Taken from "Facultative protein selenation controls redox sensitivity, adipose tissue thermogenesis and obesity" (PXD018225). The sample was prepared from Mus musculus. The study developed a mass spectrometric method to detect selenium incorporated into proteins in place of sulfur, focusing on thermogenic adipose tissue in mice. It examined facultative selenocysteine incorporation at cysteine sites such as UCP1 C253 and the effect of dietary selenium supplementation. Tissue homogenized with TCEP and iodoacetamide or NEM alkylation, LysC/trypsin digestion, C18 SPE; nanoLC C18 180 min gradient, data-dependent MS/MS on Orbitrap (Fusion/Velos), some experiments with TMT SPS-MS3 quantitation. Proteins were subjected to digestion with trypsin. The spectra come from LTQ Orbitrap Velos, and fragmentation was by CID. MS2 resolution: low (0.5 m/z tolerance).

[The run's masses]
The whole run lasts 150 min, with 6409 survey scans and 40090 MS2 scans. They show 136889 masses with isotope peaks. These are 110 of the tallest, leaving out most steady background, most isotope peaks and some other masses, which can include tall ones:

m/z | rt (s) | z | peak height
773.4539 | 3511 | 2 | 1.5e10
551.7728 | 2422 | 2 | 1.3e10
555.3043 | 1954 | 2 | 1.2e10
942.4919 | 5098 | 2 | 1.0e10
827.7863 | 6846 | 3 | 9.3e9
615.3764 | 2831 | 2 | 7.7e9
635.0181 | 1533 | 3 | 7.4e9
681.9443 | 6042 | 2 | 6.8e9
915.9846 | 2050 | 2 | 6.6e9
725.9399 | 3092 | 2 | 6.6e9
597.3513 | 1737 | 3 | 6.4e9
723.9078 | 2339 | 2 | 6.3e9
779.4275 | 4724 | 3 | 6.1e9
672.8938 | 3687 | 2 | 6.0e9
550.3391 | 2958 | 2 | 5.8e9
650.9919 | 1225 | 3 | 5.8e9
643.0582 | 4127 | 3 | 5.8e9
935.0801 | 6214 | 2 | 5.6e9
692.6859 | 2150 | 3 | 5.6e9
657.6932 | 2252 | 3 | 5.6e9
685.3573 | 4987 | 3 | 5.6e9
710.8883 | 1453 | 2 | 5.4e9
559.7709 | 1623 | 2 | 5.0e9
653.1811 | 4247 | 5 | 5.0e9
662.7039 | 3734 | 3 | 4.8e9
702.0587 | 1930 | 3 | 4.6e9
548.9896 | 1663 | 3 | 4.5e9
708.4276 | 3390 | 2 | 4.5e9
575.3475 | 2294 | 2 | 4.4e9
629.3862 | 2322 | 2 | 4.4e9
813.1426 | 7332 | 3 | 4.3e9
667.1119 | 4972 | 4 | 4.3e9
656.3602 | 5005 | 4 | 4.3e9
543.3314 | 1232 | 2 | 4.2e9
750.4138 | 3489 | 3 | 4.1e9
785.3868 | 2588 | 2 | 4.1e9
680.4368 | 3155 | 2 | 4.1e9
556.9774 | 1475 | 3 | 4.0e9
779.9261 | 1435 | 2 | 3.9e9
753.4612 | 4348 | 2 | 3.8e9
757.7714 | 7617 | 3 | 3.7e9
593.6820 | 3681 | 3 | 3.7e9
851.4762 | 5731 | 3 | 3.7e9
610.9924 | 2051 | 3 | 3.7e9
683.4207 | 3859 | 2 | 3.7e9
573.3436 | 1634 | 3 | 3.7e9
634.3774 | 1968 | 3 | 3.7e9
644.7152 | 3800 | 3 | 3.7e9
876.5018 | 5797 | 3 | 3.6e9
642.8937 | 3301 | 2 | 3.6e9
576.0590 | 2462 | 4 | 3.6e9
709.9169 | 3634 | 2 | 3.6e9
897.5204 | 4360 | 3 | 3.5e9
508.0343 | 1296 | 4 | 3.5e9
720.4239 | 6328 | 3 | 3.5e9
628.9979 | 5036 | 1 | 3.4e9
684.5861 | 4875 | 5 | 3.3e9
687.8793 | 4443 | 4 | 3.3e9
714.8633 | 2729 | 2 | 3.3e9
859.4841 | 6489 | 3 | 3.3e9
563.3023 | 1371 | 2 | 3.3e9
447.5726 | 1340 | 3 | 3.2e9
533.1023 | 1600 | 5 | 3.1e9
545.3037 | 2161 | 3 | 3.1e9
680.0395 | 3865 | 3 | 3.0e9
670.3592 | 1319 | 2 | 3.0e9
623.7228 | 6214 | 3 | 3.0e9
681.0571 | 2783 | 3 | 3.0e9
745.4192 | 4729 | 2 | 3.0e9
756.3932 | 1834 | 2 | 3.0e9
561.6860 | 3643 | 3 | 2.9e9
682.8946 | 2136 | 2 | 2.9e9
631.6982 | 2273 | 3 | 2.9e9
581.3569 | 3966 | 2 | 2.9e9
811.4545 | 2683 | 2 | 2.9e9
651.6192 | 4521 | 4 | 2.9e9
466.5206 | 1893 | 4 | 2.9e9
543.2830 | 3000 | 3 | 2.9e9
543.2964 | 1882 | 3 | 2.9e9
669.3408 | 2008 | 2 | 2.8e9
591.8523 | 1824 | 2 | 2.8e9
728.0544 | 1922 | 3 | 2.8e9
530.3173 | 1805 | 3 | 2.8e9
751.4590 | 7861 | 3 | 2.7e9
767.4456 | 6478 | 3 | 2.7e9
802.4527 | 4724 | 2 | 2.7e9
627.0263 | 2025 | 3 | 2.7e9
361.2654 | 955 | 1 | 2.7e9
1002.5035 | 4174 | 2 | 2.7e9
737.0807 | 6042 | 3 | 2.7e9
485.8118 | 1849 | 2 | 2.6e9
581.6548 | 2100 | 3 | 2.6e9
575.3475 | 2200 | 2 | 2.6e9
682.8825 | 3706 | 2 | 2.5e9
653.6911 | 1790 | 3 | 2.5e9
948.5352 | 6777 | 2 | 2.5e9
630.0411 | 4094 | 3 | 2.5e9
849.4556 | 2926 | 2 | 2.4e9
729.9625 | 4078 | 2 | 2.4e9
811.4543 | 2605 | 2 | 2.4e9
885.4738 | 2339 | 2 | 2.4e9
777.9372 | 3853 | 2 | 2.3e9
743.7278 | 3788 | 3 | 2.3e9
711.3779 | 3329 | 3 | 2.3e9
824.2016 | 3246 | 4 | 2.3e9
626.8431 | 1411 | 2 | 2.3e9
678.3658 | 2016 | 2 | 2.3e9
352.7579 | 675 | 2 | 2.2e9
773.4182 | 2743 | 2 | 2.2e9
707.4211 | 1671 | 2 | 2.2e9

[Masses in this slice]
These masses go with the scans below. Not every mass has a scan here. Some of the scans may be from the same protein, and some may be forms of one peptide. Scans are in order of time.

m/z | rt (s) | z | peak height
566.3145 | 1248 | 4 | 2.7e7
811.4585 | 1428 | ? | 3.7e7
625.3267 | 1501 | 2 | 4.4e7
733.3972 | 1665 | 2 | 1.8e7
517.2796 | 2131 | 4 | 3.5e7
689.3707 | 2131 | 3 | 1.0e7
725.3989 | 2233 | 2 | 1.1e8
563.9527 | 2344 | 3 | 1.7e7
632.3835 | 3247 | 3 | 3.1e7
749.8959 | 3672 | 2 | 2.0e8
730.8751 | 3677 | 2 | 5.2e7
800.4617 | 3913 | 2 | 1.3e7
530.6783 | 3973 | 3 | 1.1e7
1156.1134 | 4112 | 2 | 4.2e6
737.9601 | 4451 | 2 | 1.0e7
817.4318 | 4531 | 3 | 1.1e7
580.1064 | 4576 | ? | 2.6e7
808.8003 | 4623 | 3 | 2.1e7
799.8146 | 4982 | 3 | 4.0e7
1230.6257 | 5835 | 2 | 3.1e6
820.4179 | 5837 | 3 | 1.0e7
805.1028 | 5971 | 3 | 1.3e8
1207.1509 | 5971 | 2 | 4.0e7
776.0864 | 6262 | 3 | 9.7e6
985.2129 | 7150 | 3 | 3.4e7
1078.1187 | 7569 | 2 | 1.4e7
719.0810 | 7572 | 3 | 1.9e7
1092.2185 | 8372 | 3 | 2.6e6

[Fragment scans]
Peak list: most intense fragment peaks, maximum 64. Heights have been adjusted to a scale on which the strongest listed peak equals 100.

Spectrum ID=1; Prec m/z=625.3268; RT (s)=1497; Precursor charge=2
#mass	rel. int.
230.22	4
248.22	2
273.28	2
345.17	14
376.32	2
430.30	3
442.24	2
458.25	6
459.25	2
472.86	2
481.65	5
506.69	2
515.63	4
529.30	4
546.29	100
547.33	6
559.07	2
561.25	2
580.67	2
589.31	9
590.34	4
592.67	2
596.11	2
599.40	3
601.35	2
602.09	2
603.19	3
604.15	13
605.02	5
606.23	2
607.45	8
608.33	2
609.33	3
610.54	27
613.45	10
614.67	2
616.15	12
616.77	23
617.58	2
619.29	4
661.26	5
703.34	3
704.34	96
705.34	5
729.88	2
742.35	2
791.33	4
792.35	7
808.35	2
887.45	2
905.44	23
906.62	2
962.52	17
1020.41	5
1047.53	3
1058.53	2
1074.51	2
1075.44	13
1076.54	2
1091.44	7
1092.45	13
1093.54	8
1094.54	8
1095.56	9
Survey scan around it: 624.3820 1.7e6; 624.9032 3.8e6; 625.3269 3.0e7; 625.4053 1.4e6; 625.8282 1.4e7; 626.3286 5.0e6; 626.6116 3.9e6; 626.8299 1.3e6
Annotated peaks: [(230.22, "y4++"), (546.29, "y5"), (661.26, "y6"), (792.35, "y7"), (458.25, "b2"), (589.31, "b3"), (704.34, "b4"), (791.33, "b5"), (962.52, "b7"), (1075.44, "b8"), (442.24, "y4-NH3"), (529.30, "y5-NH3"), (1058.53, "b8-NH3"), (430.30, "a2"), (561.25, "a3"), (1047.53, "a8"), (345.17, "y3 or b1"), (905.44, "y8 or b6"), (616.15, "p-H2O++"), (547.33, "y5 iso1"), (590.34, "b3 iso1"), (705.34, "b4 iso1"), (1076.54, "b8 iso1")]
Sequences that fit:
- [TMT6plex]-DLMDSNGIR (firm)
Protein: DnaJ heat shock protein family (Hsp40) member C13 (Dnajc13, D4AFX7)

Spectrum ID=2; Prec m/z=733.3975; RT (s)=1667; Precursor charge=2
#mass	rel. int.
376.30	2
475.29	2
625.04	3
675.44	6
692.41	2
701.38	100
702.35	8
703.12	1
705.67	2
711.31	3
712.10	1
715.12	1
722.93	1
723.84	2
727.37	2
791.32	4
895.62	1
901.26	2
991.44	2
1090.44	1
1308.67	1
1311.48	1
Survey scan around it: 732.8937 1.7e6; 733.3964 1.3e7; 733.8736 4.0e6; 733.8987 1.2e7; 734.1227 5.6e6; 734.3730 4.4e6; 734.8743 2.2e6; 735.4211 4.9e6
Annotated peaks: [(376.30, "y1"), (475.29, "y2"), (675.44, "y4"), (791.32, "b4")]
Sequences that fit:
- [TMT6plex]-C[Nethylmaleimide]M[Oxidation]ADTVVK[TMT6plex] (good)
Protein: MICOS complex subunit Mic10 (Micos10, Q7TNS2)

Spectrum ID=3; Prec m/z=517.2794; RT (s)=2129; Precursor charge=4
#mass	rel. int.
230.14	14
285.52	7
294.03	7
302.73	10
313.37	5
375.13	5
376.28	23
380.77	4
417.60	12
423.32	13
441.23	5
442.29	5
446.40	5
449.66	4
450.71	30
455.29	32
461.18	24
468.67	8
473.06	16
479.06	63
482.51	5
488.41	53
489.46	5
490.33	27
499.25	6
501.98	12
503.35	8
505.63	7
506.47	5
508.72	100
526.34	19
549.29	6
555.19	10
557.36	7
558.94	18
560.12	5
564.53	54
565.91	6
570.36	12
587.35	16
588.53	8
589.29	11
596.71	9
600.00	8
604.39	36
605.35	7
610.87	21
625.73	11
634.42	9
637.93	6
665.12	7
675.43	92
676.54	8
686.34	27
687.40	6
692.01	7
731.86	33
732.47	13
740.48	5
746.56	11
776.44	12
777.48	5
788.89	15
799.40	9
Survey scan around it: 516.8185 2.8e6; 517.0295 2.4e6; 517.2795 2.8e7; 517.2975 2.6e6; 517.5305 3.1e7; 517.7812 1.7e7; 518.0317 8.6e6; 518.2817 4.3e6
Annotated peaks: [(376.28, "y1"), (490.33, "y2"), (604.39, "y3"), (302.73, "y3++"), (565.91, "y7++"), (634.42, "y8++"), (461.18, "y9+++"), (557.36, "b2"), (686.34, "b3"), (799.40, "b4"), (610.87, "b7++"), (675.43, "b8++"), (450.71, "b8+++"), (731.86, "b9++"), (488.41, "b9+++"), (788.89, "b10++"), (564.53, "b11+++"), (587.35, "y3-NH3"), (588.53, "y3-NH3 iso1"), (605.35, "y3 iso1"), (687.40, "b3 iso1")]
Sequences that fit:
- [TMT6plex]-VC[Nethylmaleimide]EIHFHEINNK[TMT6plex] (firm)
Protein: RNA-binding protein Musashi homolog 1 (Msi1, Q61474) (or a close relative)

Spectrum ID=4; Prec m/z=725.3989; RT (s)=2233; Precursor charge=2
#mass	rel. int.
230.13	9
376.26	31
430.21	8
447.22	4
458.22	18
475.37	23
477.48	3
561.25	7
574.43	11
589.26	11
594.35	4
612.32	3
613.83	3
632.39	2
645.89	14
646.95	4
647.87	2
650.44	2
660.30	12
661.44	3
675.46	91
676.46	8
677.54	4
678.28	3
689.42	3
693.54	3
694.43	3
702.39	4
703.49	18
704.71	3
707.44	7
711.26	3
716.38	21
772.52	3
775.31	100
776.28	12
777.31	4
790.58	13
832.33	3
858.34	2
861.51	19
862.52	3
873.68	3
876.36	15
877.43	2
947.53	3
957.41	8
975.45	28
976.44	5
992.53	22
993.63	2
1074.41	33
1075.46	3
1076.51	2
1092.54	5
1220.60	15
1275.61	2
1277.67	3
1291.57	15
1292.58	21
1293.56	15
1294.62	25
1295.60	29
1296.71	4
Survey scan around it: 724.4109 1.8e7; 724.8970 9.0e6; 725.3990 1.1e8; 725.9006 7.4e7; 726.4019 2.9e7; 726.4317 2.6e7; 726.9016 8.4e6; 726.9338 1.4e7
Compared with scan 2, this peptide measures about 16.00 Da lighter. The peaks in common include scan 2's y1, y2 and y4. Shifted by that mass: scan 2's b4 to 775.31.
Annotated peaks: [(376.26, "y1"), (475.37, "y2"), (574.43, "y3"), (675.46, "y4"), (790.58, "y5"), (861.51, "y6"), (992.53, "y7"), (458.22, "b1"), (589.26, "b2"), (660.30, "b3"), (775.31, "b4"), (876.36, "b5"), (975.45, "b6"), (1074.41, "b7"), (772.52, "y5-H2O"), (858.34, "b5-H2O"), (957.41, "b6-H2O"), (430.21, "a1"), (561.25, "a2"), (632.39, "a3"), (947.53, "a6"), (716.38, "p-H2O++"), (661.44, "b3 iso1"), (676.46, "y4 iso1"), (776.28, "b4 iso1"), (862.52, "y6 iso1"), (877.43, "b5 iso1"), (976.44, "b6 iso1"), (993.63, "y7 iso1"), (1075.46, "b7 iso1")]
Sequences that fit:
- [TMT6plex]-C[Nethylmaleimide]MADTVVK[TMT6plex] (firm)
Protein: MICOS complex subunit Mic10 (Micos10, Q7TNS2)

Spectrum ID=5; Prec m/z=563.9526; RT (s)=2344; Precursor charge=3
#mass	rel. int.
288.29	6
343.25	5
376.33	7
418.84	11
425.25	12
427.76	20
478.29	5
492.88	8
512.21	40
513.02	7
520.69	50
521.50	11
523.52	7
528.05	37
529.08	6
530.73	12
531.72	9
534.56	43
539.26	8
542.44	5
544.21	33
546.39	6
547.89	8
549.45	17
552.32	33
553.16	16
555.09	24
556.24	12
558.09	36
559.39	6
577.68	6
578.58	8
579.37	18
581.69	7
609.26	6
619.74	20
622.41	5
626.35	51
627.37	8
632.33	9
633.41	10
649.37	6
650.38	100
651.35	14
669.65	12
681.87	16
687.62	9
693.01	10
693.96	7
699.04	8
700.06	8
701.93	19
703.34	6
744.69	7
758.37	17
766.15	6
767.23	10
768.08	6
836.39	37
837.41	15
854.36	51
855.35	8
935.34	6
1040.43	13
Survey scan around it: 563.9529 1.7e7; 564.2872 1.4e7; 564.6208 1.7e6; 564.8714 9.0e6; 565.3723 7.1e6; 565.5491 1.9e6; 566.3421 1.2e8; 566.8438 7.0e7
Annotated peaks: [(288.29, "y2"), (425.25, "y3"), (512.21, "y4"), (626.35, "y5"), (854.36, "y6"), (427.76, "y6++"), (1040.43, "y7"), (520.69, "y7++"), (478.29, "b2"), (579.37, "b3"), (650.38, "b4"), (836.39, "b5"), (633.41, "b8++"), (701.93, "b9++"), (758.37, "b10++"), (609.26, "y5-NH3"), (632.33, "b4-H2O"), (693.01, "b9-H2O++"), (418.84, "b5++ or y6-H2O++"), (558.09, "p-H2O+++"), (513.02, "y4 iso1"), (627.37, "y5 iso1"), (651.35, "b4 iso1"), (837.41, "b5 iso1"), (855.35, "y6 iso1")]
Sequences that fit:
- [TMT6plex]-TFTAWC[Nethylmaleimide]NSHLR (firm)
Protein: Alpha-actinin-1 (Actn1, Q7TPR4) (or a close relative)

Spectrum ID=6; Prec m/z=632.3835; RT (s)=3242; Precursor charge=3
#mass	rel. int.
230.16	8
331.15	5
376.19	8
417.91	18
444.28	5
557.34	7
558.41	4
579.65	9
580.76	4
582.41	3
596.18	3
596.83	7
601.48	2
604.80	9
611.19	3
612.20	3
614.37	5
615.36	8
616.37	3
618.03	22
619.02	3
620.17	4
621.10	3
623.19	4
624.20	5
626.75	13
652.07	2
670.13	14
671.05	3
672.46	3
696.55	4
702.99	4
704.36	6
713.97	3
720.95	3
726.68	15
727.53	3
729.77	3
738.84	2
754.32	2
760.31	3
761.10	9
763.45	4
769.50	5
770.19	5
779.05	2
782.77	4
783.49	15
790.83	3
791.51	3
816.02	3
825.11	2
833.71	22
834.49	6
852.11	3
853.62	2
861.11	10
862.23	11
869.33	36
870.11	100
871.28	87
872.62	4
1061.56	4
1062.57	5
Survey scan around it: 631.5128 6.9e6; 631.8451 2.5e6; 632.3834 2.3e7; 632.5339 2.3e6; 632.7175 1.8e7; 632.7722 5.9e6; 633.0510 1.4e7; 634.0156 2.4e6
Annotated peaks: [(376.19, "y1"), (417.91, "y3++"), (670.13, "y6++"), (726.68, "y7++"), (331.15, "b1"), (444.28, "b2"), (557.34, "b3"), (704.36, "b4"), (1061.56, "b6")]
Sequences that fit:
- [TMT6plex]-TIIFC[Nethylmaleimide]ETK[TMT6plex]K[TMT6plex] (good)
Protein: Nucleolar RNA helicase 2 (Ddx21, Q9JIK5)

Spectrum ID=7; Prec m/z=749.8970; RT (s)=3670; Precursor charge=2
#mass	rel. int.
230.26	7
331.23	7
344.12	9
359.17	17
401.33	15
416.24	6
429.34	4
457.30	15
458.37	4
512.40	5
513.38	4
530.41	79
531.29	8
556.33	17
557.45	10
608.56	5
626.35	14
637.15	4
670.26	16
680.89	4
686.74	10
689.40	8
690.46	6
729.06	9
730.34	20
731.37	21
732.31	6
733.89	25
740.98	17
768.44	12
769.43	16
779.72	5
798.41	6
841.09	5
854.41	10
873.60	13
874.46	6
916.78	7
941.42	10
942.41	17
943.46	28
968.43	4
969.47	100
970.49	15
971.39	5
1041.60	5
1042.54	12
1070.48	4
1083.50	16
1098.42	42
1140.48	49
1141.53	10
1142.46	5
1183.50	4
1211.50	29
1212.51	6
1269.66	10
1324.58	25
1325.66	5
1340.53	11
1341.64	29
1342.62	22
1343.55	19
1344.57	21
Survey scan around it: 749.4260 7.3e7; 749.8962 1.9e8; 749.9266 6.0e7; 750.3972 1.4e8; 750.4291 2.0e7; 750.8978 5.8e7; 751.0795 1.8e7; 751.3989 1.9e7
Annotated peaks: [(401.33, "y3"), (530.41, "y4"), (1083.50, "y8"), (1140.48, "y9"), (359.17, "b1"), (416.24, "b2"), (626.35, "b4"), (854.41, "b5"), (969.47, "b6"), (1098.42, "b7"), (1211.50, "b8"), (1324.58, "b9"), (512.40, "y4-H2O"), (968.43, "y7-H2O"), (331.23, "a1"), (941.42, "a6"), (1070.48, "a7"), (1183.50, "a8"), (740.98, "p-H2O++"), (531.29, "y4 iso1"), (970.49, "b6 iso1"), (1141.53, "y9 iso1"), (1212.51, "b8 iso1"), (1325.66, "b9 iso1")]
Sequences that fit:
- [TMT6plex]-EGPLC[Nethylmaleimide]DELIR (firm)
Protein: 116 kDa U5 small nuclear ribonucleoprotein component (Eftud2, O08810)

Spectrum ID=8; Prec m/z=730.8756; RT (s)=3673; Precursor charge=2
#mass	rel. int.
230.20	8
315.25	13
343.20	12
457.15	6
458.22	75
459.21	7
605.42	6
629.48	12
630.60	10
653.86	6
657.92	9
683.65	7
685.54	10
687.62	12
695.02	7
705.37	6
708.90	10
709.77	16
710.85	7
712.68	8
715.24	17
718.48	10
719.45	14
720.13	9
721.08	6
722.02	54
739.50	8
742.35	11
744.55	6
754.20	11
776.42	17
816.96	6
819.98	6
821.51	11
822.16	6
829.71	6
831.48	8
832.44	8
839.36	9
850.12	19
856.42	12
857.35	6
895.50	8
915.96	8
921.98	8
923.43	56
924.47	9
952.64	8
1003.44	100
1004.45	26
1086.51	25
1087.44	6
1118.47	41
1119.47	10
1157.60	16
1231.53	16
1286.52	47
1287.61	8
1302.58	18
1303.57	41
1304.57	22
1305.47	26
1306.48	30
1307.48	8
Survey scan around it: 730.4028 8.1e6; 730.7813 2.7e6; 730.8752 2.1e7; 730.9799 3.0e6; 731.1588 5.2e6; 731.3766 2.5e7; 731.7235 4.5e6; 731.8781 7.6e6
Annotated peaks: [(742.35, "y6"), (856.42, "y7"), (1003.44, "y8"), (1118.47, "y9"), (343.20, "b1"), (458.22, "b2"), (605.42, "b3"), (719.45, "b4"), (776.42, "b5"), (923.43, "b6"), (1086.51, "b7"), (1157.60, "b8"), (1286.52, "b9"), (839.36, "y7-NH3"), (315.25, "a1"), (895.50, "a6"), (722.02, "p-H2O++"), (459.21, "b2 iso1"), (857.35, "y7 iso1"), (924.47, "b6 iso1"), (1004.45, "y8 iso1"), (1087.44, "b7 iso1"), (1119.47, "y9 iso1"), (1287.61, "b9 iso1")]
Sequences that fit:
- [TMT6plex]-LDFNGFYAER (firm)
Protein: Gamma-tubulin complex component 2 (Tubgcp2, Q921G8)

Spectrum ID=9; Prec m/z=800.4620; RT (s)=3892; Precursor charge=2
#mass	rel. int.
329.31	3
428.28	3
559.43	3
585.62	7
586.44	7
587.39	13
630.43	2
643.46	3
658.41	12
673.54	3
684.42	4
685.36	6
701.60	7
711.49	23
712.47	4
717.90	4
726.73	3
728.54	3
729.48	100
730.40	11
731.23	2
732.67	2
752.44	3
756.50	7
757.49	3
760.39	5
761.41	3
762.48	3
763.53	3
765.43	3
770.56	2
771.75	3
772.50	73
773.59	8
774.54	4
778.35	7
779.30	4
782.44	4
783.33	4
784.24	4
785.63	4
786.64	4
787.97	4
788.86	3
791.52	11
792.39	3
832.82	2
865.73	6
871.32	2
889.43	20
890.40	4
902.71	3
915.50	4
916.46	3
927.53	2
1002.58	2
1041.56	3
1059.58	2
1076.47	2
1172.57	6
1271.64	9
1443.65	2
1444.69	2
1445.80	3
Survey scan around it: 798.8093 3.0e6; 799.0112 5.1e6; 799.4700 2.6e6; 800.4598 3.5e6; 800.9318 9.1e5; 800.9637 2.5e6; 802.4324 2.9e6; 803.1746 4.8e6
Annotated peaks: [(711.49, "y7"), (927.53, "y9"), (1172.57, "y11"), (1271.64, "y12"), (329.31, "b1"), (428.28, "b2"), (559.43, "b3"), (673.54, "b4"), (889.43, "b6"), (1002.58, "b7"), (1059.58, "b8"), (756.50, "b5-H2O"), (871.32, "b6-H2O"), (791.52, "p-H2O++"), (712.47, "y7 iso1"), (890.40, "b6 iso1")]
Sequences that fit:
- [TMT6plex]-VVMNTDLGVGPIR (firm)
Protein: Trafficking protein particle complex subunit 1 (Trappc1, Q5NCF2)

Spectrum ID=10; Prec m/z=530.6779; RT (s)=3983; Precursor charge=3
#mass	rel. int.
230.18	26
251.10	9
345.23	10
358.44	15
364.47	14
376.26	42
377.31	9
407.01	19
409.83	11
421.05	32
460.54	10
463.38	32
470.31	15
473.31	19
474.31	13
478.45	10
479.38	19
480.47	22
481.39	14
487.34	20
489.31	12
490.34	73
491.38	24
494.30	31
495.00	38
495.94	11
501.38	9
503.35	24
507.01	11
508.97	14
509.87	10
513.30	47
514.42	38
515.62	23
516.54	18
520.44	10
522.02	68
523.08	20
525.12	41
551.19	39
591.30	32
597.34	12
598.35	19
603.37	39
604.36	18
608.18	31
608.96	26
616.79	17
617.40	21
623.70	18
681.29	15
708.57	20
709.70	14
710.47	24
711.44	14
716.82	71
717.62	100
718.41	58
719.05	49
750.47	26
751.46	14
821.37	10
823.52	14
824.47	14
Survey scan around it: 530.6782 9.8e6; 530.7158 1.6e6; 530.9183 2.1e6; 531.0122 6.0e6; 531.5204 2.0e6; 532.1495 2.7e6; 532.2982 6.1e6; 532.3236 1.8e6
Annotated peaks: [(376.26, "y1"), (490.34, "y2"), (603.37, "y3"), (750.47, "y4"), (623.70, "y8++"), (345.23, "b1"), (501.38, "b2"), (364.47, "b4++"), (421.05, "b5++"), (494.30, "b6++"), (551.19, "b7++"), (608.18, "b8++"), (597.34, "b3-NH3"), (473.31, "a2 or y2-NH3"), (377.31, "y1 iso1"), (491.38, "y2 iso1"), (604.36, "y3 iso1"), (751.46, "y4 iso1")]
Sequences that fit:
- [TMT6plex]-DRLILFLNK[TMT6plex] (firm)
Protein: DnaJ heat shock protein family (Hsp40) member C13 (Dnajc13, D4AFX7)

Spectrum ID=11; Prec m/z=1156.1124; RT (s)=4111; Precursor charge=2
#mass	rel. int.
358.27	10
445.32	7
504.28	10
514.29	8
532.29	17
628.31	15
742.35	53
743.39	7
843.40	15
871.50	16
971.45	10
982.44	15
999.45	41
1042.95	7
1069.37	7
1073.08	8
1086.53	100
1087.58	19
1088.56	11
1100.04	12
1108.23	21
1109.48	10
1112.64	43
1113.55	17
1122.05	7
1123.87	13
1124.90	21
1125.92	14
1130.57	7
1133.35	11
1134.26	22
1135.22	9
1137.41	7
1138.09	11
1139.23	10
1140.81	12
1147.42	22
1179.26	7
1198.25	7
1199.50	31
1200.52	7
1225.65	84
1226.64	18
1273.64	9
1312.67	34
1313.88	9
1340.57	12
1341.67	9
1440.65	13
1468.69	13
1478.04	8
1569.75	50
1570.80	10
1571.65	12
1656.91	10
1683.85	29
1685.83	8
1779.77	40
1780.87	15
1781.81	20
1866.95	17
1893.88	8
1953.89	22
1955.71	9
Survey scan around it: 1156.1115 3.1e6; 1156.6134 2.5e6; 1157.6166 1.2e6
Annotated peaks: [(628.31, "y5"), (871.50, "y7"), (999.45, "y8"), (1112.64, "y9"), (1225.65, "y10"), (1340.57, "y11"), (1468.69, "y12"), (1569.75, "y13"), (1779.77, "y15"), (1866.95, "y16"), (1953.89, "y17"), (358.27, "b1"), (445.32, "b2"), (532.29, "b3"), (843.40, "b6"), (971.45, "b7"), (1086.53, "b8"), (1199.50, "b9"), (1312.67, "b10"), (1440.65, "b11"), (1683.85, "b13"), (1893.88, "b15"), (982.44, "y8-NH3"), (514.29, "b3-H2O"), (1069.37, "b8-NH3"), (504.28, "a3"), (742.35, "y6 or b5"), (1087.58, "b8 iso1"), (1113.55, "y9 iso1"), (1200.52, "b9 iso1"), (1226.64, "y10 iso1"), (1341.67, "y11 iso1"), (1570.80, "y13 iso1")]
Sequences that fit:
- [TMT6plex]-QSSPLTQDIIQENPLQDR (firm)
Protein: Breast cancer anti-estrogen resistance protein 3 homolog (Bcar3, Q9QZK2)

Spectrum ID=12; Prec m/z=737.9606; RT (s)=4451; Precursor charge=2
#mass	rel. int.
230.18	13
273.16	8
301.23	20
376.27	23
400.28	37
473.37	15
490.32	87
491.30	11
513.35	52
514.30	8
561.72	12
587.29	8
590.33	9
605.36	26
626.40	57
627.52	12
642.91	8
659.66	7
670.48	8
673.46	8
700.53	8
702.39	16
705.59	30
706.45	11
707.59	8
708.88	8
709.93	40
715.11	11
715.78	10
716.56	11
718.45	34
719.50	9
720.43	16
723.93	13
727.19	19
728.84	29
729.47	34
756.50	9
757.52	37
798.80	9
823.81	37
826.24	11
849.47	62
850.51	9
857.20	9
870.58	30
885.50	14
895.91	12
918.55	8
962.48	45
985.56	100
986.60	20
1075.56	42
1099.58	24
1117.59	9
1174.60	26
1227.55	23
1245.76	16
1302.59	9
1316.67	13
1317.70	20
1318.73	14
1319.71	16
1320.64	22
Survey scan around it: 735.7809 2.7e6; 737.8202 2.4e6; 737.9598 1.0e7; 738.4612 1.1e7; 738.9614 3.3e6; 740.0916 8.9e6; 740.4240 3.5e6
Annotated peaks: [(376.27, "y1"), (490.32, "y2"), (605.36, "y3"), (718.45, "y4"), (849.47, "y5"), (962.48, "y6"), (1075.56, "y7"), (1174.60, "y8"), (301.23, "b1"), (400.28, "b2"), (513.35, "b3"), (626.40, "b4"), (757.52, "b5"), (870.58, "b6"), (985.56, "b7"), (1099.58, "b8"), (587.29, "y3-H2O"), (273.16, "a1"), (728.84, "p-H2O++"), (491.30, "y2 iso1"), (514.30, "b3 iso1"), (627.52, "b4 iso1"), (719.50, "y4 iso1"), (850.51, "y5 iso1"), (986.60, "b7 iso1")]
Sequences that fit:
- [TMT6plex]-AVLIMLDNK[TMT6plex] (firm)
Protein: ER membrane protein complex subunit 9 (Emc9, Q9DB76)

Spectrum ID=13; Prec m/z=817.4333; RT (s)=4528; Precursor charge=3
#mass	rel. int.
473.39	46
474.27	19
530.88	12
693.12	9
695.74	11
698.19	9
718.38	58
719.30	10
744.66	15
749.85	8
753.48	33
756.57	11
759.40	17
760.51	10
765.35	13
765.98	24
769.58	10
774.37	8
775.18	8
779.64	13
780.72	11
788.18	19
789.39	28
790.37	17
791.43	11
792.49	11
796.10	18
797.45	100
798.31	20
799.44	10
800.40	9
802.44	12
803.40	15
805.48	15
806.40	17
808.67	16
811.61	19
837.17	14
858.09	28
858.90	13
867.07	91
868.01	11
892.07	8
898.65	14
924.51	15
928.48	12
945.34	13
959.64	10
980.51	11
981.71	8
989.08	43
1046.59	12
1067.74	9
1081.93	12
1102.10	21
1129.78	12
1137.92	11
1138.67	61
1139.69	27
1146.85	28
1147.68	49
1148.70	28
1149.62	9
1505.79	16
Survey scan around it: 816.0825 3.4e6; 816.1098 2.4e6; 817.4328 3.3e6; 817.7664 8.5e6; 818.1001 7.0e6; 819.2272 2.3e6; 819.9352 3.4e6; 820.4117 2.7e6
Annotated peaks: [(789.39, "y5"), (945.34, "y6"), (473.39, "y6++"), (530.88, "y7++"), (867.07, "y10++"), (1046.59, "y13++"), (698.19, "y13+++"), (718.38, "b4"), (695.74, "b7++"), (1505.79, "b8"), (753.48, "b8++"), (989.08, "b11++"), (1081.93, "b12++"), (1138.67, "b13++"), (928.48, "y6-NH3"), (1129.78, "b13-H2O++"), (924.51, "y11++ or b10++"), (811.61, "p-H2O+++"), (719.30, "b4 iso1"), (790.37, "y5 iso1")]
Sequences that fit:
- [TMT6plex]-EMIDK[TMT6plex]WEDRWEWLR (firm)
Protein: Spectrin beta chain, non-erythrocytic 1 (Sptbn1, Q62261)

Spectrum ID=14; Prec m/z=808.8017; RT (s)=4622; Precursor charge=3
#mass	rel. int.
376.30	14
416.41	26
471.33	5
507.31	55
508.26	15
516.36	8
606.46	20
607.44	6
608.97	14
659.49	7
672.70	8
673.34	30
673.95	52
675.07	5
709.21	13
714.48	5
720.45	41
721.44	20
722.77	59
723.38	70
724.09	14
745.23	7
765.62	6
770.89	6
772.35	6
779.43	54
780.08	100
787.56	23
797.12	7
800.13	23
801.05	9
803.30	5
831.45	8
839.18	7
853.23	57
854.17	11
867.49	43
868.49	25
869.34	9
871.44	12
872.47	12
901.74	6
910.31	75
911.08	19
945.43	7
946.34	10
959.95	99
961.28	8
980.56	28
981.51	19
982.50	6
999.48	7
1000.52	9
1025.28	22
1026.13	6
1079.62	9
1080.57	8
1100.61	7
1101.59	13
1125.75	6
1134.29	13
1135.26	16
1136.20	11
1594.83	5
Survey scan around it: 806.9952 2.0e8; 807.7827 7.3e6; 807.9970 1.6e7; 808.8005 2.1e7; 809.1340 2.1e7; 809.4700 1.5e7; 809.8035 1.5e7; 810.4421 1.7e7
Annotated peaks: [(376.30, "y1"), (507.31, "y2"), (606.46, "y3"), (720.45, "y4"), (867.49, "y5"), (980.56, "y6"), (1079.62, "y7"), (831.45, "b3"), (416.41, "b3++"), (516.36, "b5++"), (608.97, "b7++"), (673.34, "b8++"), (723.38, "b9++"), (779.43, "b10++"), (853.23, "b11++"), (910.31, "b12++"), (959.95, "b13++"), (1025.28, "b14++"), (508.26, "y2 iso1"), (607.44, "y3 iso1"), (721.44, "y4 iso1"), (868.49, "y5 iso1"), (981.51, "y6 iso1")]
Sequences that fit:
- [TMT6plex]-EK[TMT6plex]DSLGQEVLFNVMK[TMT6plex] (firm)
Protein: Ecotropic viral integration site 5 protein (Evi5, P97366)

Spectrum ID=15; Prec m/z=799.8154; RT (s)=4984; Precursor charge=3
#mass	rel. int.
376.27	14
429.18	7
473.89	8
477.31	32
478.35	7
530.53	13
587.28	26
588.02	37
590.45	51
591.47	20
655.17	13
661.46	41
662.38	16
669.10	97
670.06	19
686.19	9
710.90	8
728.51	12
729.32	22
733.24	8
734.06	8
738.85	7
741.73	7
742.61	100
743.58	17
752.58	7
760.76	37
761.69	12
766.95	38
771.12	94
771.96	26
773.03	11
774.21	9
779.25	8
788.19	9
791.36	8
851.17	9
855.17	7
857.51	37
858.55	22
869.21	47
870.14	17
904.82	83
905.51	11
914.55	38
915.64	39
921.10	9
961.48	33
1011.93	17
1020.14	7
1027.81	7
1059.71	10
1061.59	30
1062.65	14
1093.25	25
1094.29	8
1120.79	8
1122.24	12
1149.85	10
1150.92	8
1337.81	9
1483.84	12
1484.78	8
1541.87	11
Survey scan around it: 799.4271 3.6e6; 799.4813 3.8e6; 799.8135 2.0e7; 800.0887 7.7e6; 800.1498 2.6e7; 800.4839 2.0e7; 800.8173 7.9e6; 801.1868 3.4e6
Annotated peaks: [(376.27, "y1"), (477.31, "y2"), (590.45, "y3"), (661.46, "y4"), (857.51, "y6"), (429.18, "y6++"), (914.55, "y7"), (1061.59, "y8"), (791.36, "y12++"), (473.89, "b4++"), (1059.71, "b5"), (530.53, "b5++"), (669.10, "b7++"), (1483.84, "b8"), (742.61, "b8++"), (771.12, "b9++"), (869.21, "b11++"), (904.82, "b12++"), (961.48, "b13++"), (1011.93, "b14++"), (587.28, "b6++ or b1"), (478.35, "y2 iso1"), (591.47, "y3 iso1"), (662.38, "y4 iso1"), (858.55, "y6 iso1"), (1062.65, "y8 iso1"), (1484.78, "b8 iso1")]
Sequences that fit:
- [TMT6plex]-K[TMT6plex]VMEINYFGPVALTK[TMT6plex] (firm)
Protein: Dehydrogenase/reductase SDR family member 7B (Dhrs7b, Q99J47)

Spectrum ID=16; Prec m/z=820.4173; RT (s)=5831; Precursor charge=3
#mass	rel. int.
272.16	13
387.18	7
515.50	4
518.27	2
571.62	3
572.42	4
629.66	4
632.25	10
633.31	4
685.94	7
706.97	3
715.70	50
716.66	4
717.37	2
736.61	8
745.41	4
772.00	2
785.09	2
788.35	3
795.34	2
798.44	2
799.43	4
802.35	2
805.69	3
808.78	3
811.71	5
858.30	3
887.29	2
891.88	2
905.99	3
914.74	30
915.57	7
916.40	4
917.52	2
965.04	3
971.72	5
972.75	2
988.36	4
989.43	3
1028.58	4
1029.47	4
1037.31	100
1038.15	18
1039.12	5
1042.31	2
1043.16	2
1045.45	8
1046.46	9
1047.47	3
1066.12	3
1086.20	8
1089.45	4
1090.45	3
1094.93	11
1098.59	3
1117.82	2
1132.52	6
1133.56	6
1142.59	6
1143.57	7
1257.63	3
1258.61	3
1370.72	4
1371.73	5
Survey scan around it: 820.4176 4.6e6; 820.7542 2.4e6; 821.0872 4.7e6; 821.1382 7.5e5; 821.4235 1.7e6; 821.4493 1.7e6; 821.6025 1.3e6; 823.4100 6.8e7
Annotated peaks: [(272.16, "y2"), (387.18, "y3"), (518.27, "y4"), (632.25, "y5"), (745.41, "y6"), (988.36, "y8"), (1089.45, "y9"), (715.70, "y12++"), (1029.47, "b7"), (1142.59, "b8"), (1257.63, "b9"), (1370.72, "b10"), (685.94, "b10++"), (736.61, "b11++"), (914.74, "b14++"), (1037.31, "b16++"), (1094.93, "b17++"), (633.31, "y5 iso1"), (989.43, "y8 iso1"), (1090.45, "y9 iso1")]
Sequences that fit:
- [TMT6plex]-NVSQEELLDITDQLNMDPR (firm)
Protein: Bifunctional methylenetetrahydrofolate dehydrogenase/cyclohydrolase 2, mitochondrial (Mthfd2l, D3YZG8)

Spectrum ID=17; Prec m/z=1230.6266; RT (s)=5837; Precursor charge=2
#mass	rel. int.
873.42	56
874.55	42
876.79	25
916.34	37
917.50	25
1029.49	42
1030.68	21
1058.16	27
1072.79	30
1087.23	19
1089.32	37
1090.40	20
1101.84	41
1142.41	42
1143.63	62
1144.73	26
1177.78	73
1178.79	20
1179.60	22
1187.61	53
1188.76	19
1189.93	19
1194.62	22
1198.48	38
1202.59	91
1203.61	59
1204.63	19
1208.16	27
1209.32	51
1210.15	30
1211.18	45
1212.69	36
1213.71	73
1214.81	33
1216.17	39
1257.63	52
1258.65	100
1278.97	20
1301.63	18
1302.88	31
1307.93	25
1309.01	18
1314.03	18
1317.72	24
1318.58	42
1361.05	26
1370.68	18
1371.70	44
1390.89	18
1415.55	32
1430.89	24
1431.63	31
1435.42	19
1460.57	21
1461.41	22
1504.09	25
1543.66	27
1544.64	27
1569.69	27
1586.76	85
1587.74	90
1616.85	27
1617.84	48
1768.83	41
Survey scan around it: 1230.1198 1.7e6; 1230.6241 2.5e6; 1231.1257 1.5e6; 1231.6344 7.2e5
Annotated peaks: [(873.42, "y7"), (1089.32, "y9"), (1202.59, "y10"), (1317.72, "y11"), (1430.89, "y12"), (1543.66, "y13"), (916.34, "b6"), (1029.49, "b7"), (1142.41, "b8"), (1257.63, "b9"), (1370.68, "b10"), (1586.76, "b12"), (1569.69, "b12-NH3"), (917.50, "b6 iso1"), (1030.68, "b7 iso1"), (1090.40, "y9 iso1"), (1203.61, "y10 iso1"), (1544.64, "y13 iso1"), (1587.74, "b12 iso1")]
Sequences that fit:
- [TMT6plex]-NVSQEELLDITDQLNMDPR with an M+1 precursor (fair)
Protein: Bifunctional methylenetetrahydrofolate dehydrogenase/cyclohydrolase 2, mitochondrial (Mthfd2l, D3YZG8), if the peptide is right

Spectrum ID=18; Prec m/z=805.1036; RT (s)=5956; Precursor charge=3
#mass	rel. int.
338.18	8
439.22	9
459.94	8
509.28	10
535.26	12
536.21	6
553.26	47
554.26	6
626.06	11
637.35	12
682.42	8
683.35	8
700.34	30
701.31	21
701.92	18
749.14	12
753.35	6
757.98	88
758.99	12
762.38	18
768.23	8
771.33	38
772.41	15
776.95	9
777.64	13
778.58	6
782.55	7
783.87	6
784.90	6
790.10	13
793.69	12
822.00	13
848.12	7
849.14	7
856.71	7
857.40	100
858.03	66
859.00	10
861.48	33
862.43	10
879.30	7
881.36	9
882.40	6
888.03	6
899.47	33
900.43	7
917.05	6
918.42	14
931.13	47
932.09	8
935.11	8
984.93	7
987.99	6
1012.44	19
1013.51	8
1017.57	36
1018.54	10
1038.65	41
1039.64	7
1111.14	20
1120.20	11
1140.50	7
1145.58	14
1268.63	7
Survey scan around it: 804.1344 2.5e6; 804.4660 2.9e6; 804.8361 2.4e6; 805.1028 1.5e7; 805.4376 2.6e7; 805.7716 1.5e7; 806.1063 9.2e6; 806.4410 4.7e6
Annotated peaks: [(338.18, "y2"), (439.22, "y3"), (553.26, "y4"), (700.34, "y5"), (771.33, "y6"), (899.47, "y7"), (1012.44, "y8"), (1140.50, "y9"), (1268.63, "y10"), (776.95, "y13++"), (762.38, "b5"), (861.48, "b6"), (918.42, "b7"), (459.94, "b7++"), (1017.57, "b8"), (509.28, "b8++"), (1145.58, "b9"), (637.35, "b10++"), (757.98, "b12++"), (822.00, "b13++"), (857.40, "b14++"), (931.13, "b15++"), (987.99, "b16++"), (1038.65, "b17++"), (1120.20, "b18++"), (535.26, "y4-H2O"), (683.35, "y5-NH3"), (753.35, "y6-H2O"), (881.36, "y7-H2O"), (749.14, "b12-H2O++"), (1111.14, "b18-H2O++"), (554.26, "y4 iso1"), (772.41, "y6 iso1"), (862.43, "b6 iso1"), (1013.51, "y8 iso1"), (1018.54, "b8 iso1")]
Sequences that fit:
- [TMT6plex]-FANSLVGVQQQLQAFNTYR (firm)
Protein: Spectrin beta chain, non-erythrocytic 1 (Sptbn1, Q62261)

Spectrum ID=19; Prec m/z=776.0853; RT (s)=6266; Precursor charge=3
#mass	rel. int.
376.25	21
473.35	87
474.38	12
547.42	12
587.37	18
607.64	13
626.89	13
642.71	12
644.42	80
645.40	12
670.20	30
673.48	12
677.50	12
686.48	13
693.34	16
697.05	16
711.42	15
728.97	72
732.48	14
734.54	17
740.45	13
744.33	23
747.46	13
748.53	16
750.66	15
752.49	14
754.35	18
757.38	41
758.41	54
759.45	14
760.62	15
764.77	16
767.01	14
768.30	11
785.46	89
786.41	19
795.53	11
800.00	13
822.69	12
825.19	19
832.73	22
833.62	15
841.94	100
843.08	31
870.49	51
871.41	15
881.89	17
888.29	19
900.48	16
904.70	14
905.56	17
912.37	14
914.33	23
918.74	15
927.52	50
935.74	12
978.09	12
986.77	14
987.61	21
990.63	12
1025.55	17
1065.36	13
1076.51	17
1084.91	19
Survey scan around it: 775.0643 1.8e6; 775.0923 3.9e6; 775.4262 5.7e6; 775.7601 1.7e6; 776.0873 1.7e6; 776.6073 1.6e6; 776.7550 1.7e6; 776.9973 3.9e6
Annotated peaks: none
Sequences that fit: none found

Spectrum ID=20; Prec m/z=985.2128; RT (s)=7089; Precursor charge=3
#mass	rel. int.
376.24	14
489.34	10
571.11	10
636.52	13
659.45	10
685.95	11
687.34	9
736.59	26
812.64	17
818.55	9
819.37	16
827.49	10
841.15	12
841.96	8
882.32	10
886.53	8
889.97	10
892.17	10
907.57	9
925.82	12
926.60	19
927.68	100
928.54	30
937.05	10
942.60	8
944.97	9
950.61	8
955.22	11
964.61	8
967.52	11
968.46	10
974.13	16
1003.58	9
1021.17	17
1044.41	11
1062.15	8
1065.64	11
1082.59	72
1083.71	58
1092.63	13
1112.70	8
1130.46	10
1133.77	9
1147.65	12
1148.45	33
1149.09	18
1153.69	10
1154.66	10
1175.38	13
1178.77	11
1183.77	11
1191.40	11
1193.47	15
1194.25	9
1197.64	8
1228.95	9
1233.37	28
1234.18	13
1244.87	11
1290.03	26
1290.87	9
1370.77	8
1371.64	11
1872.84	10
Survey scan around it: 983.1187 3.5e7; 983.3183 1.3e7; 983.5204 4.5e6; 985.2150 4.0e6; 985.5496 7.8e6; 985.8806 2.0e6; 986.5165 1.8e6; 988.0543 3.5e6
Annotated peaks: [(376.24, "y1"), (489.34, "y2"), (659.45, "y4"), (886.53, "y6"), (1082.59, "y8"), (1153.69, "y9"), (907.57, "y14++"), (687.34, "b4"), (571.11, "b8++"), (636.52, "b9++"), (1370.77, "b10"), (685.95, "b10++"), (736.59, "b11++"), (1148.45, "b18++"), (1183.77, "b19++"), (1233.37, "b20++"), (1290.03, "b21++"), (1065.64, "y8-NH3"), (955.22, "y15-H2O++"), (892.17, "b13-H2O++"), (927.68, "b14-H2O++"), (1112.70, "a8"), (1083.71, "y8 iso1")]
Sequences that fit:
- [Acetyl]-ASEK[TMT6plex]PQDLMVTC[Nethylmaleimide]TAPVNIAVIK[TMT6plex] (firm)
Protein: Diphosphomevalonate decarboxylase (Mvd, Q99JF5)

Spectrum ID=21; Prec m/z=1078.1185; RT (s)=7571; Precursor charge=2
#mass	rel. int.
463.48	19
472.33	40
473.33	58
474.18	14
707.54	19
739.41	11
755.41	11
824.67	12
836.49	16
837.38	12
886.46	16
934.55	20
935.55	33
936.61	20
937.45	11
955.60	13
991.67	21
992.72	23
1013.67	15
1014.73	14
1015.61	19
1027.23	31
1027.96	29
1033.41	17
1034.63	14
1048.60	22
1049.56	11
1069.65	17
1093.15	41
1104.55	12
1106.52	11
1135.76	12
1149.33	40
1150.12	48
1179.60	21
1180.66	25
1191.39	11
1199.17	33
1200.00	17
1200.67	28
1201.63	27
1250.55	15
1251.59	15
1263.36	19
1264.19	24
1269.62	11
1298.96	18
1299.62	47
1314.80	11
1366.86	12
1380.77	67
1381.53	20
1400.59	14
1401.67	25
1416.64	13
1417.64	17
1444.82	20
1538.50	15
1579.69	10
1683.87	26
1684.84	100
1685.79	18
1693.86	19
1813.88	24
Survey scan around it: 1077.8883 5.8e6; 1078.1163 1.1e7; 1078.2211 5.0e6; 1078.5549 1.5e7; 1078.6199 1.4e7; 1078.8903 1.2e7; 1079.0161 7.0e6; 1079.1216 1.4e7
Annotated peaks: [(463.48, "y2"), (739.41, "y4"), (886.46, "y5"), (1200.67, "y7"), (1400.59, "y9"), (1683.87, "y12"), (472.33, "b2"), (755.41, "b5"), (955.60, "b7"), (1269.62, "b9"), (1416.64, "b10"), (1579.69, "b11"), (824.67, "b6-H2O"), (1251.59, "b9-H2O"), (1201.63, "y7 iso1")]
Sequences that fit:
- [TMT6plex]-IEPSVSLWQFYLSK[TMT6plex] (good)
Protein: 3-hydroxy-3-methylglutaryl-coenzyme A reductase (Hmgcr, Q01237)

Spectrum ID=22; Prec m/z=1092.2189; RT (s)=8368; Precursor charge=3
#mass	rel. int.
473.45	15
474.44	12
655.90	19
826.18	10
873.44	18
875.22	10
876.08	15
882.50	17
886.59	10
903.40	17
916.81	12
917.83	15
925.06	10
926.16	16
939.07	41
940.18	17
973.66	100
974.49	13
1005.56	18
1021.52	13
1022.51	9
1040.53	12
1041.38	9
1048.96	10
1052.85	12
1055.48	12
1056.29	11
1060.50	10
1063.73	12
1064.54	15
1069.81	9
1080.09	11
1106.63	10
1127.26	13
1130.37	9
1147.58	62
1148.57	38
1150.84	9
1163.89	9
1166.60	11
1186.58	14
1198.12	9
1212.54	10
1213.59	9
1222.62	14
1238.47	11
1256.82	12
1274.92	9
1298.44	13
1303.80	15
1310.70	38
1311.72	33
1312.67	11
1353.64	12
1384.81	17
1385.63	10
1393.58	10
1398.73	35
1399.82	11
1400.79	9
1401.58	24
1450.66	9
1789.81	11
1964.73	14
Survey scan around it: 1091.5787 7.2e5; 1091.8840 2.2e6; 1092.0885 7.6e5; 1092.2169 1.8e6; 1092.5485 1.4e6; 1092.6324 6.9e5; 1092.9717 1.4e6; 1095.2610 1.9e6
Annotated peaks: none
Sequences that fit: not identified

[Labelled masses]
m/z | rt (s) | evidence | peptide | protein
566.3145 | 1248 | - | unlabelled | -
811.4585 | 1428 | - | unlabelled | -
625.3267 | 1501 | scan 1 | [TMT6plex]-DLMDSNGIR | Dnajc13
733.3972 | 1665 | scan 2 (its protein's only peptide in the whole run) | [TMT6plex]-C[Nethylmaleimide]M[Oxidation]ADTVVK[TMT6plex] | Micos10 (rests on one peptide)
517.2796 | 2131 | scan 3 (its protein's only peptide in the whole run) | [TMT6plex]-VC[Nethylmaleimide]EIHFHEINNK[TMT6plex] | Msi1 (or a close relative) (rests on one peptide)
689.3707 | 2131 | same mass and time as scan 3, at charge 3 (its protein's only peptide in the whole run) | [TMT6plex]-VC[Nethylmaleimide]EIHFHEINNK[TMT6plex] | Msi1 (or a close relative) (rests on one peptide)
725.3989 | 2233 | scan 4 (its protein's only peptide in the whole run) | [TMT6plex]-C[Nethylmaleimide]MADTVVK[TMT6plex] | Micos10 (rests on one peptide)
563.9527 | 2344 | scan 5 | [TMT6plex]-TFTAWC[Nethylmaleimide]NSHLR | Actn1 (or a close relative)
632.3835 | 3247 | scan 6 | [TMT6plex]-TIIFC[Nethylmaleimide]ETK[TMT6plex]K[TMT6plex] | Ddx21
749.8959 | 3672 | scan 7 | [TMT6plex]-EGPLC[Nethylmaleimide]DELIR | Eftud2
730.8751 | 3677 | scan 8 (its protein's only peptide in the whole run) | [TMT6plex]-LDFNGFYAER | Tubgcp2 (rests on one peptide)
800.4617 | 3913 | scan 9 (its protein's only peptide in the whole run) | [TMT6plex]-VVMNTDLGVGPIR | Trappc1 (rests on one peptide)
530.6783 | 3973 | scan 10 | [TMT6plex]-DRLILFLNK[TMT6plex] | Dnajc13
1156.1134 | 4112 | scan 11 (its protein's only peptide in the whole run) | [TMT6plex]-QSSPLTQDIIQENPLQDR | Bcar3 (rests on one peptide)
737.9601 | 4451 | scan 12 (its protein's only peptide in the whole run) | [TMT6plex]-AVLIMLDNK[TMT6plex] | Emc9 (rests on one peptide)
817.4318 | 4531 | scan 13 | [TMT6plex]-EMIDK[TMT6plex]WEDRWEWLR | Sptbn1
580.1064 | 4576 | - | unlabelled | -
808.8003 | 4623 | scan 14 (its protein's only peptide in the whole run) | [TMT6plex]-EK[TMT6plex]DSLGQEVLFNVMK[TMT6plex] | Evi5 (rests on one peptide)
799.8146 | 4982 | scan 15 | [TMT6plex]-K[TMT6plex]VMEINYFGPVALTK[TMT6plex] | Dhrs7b
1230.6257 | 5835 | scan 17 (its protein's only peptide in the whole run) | [TMT6plex]-NVSQEELLDITDQLNMDPR with an M+1 precursor (uncertain) | Mthfd2l, if the peptide is right (rests on one peptide)
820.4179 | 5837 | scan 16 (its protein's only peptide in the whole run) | [TMT6plex]-NVSQEELLDITDQLNMDPR | Mthfd2l (rests on one peptide)
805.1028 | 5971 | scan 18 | [TMT6plex]-FANSLVGVQQQLQAFNTYR | Sptbn1
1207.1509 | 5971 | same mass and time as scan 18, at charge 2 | [TMT6plex]-FANSLVGVQQQLQAFNTYR | Sptbn1
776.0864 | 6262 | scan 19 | unlabelled | -
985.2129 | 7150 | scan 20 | [Acetyl]-ASEK[TMT6plex]PQDLMVTC[Nethylmaleimide]TAPVNIAVIK[TMT6plex] | Mvd
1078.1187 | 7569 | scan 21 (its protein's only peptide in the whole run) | [TMT6plex]-IEPSVSLWQFYLSK[TMT6plex] | Hmgcr (rests on one peptide)
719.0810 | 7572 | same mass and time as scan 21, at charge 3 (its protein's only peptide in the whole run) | [TMT6plex]-IEPSVSLWQFYLSK[TMT6plex] | Hmgcr (rests on one peptide)
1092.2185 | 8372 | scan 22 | unlabelled | -

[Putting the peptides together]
- Scans 1 and 10: 2 peptides of DnaJ heat shock protein family (Hsp40) member C13 (Dnajc13, D4AFX7). These scans cover residues 916-924 and 934-942 of its 2248 residues.
- Scans 13 and 18: 2 peptides of Spectrin beta chain, non-erythrocytic 1 (Sptbn1, Q62261). These scans cover residues 330-348 and 2001-2014 of its 2363 residues.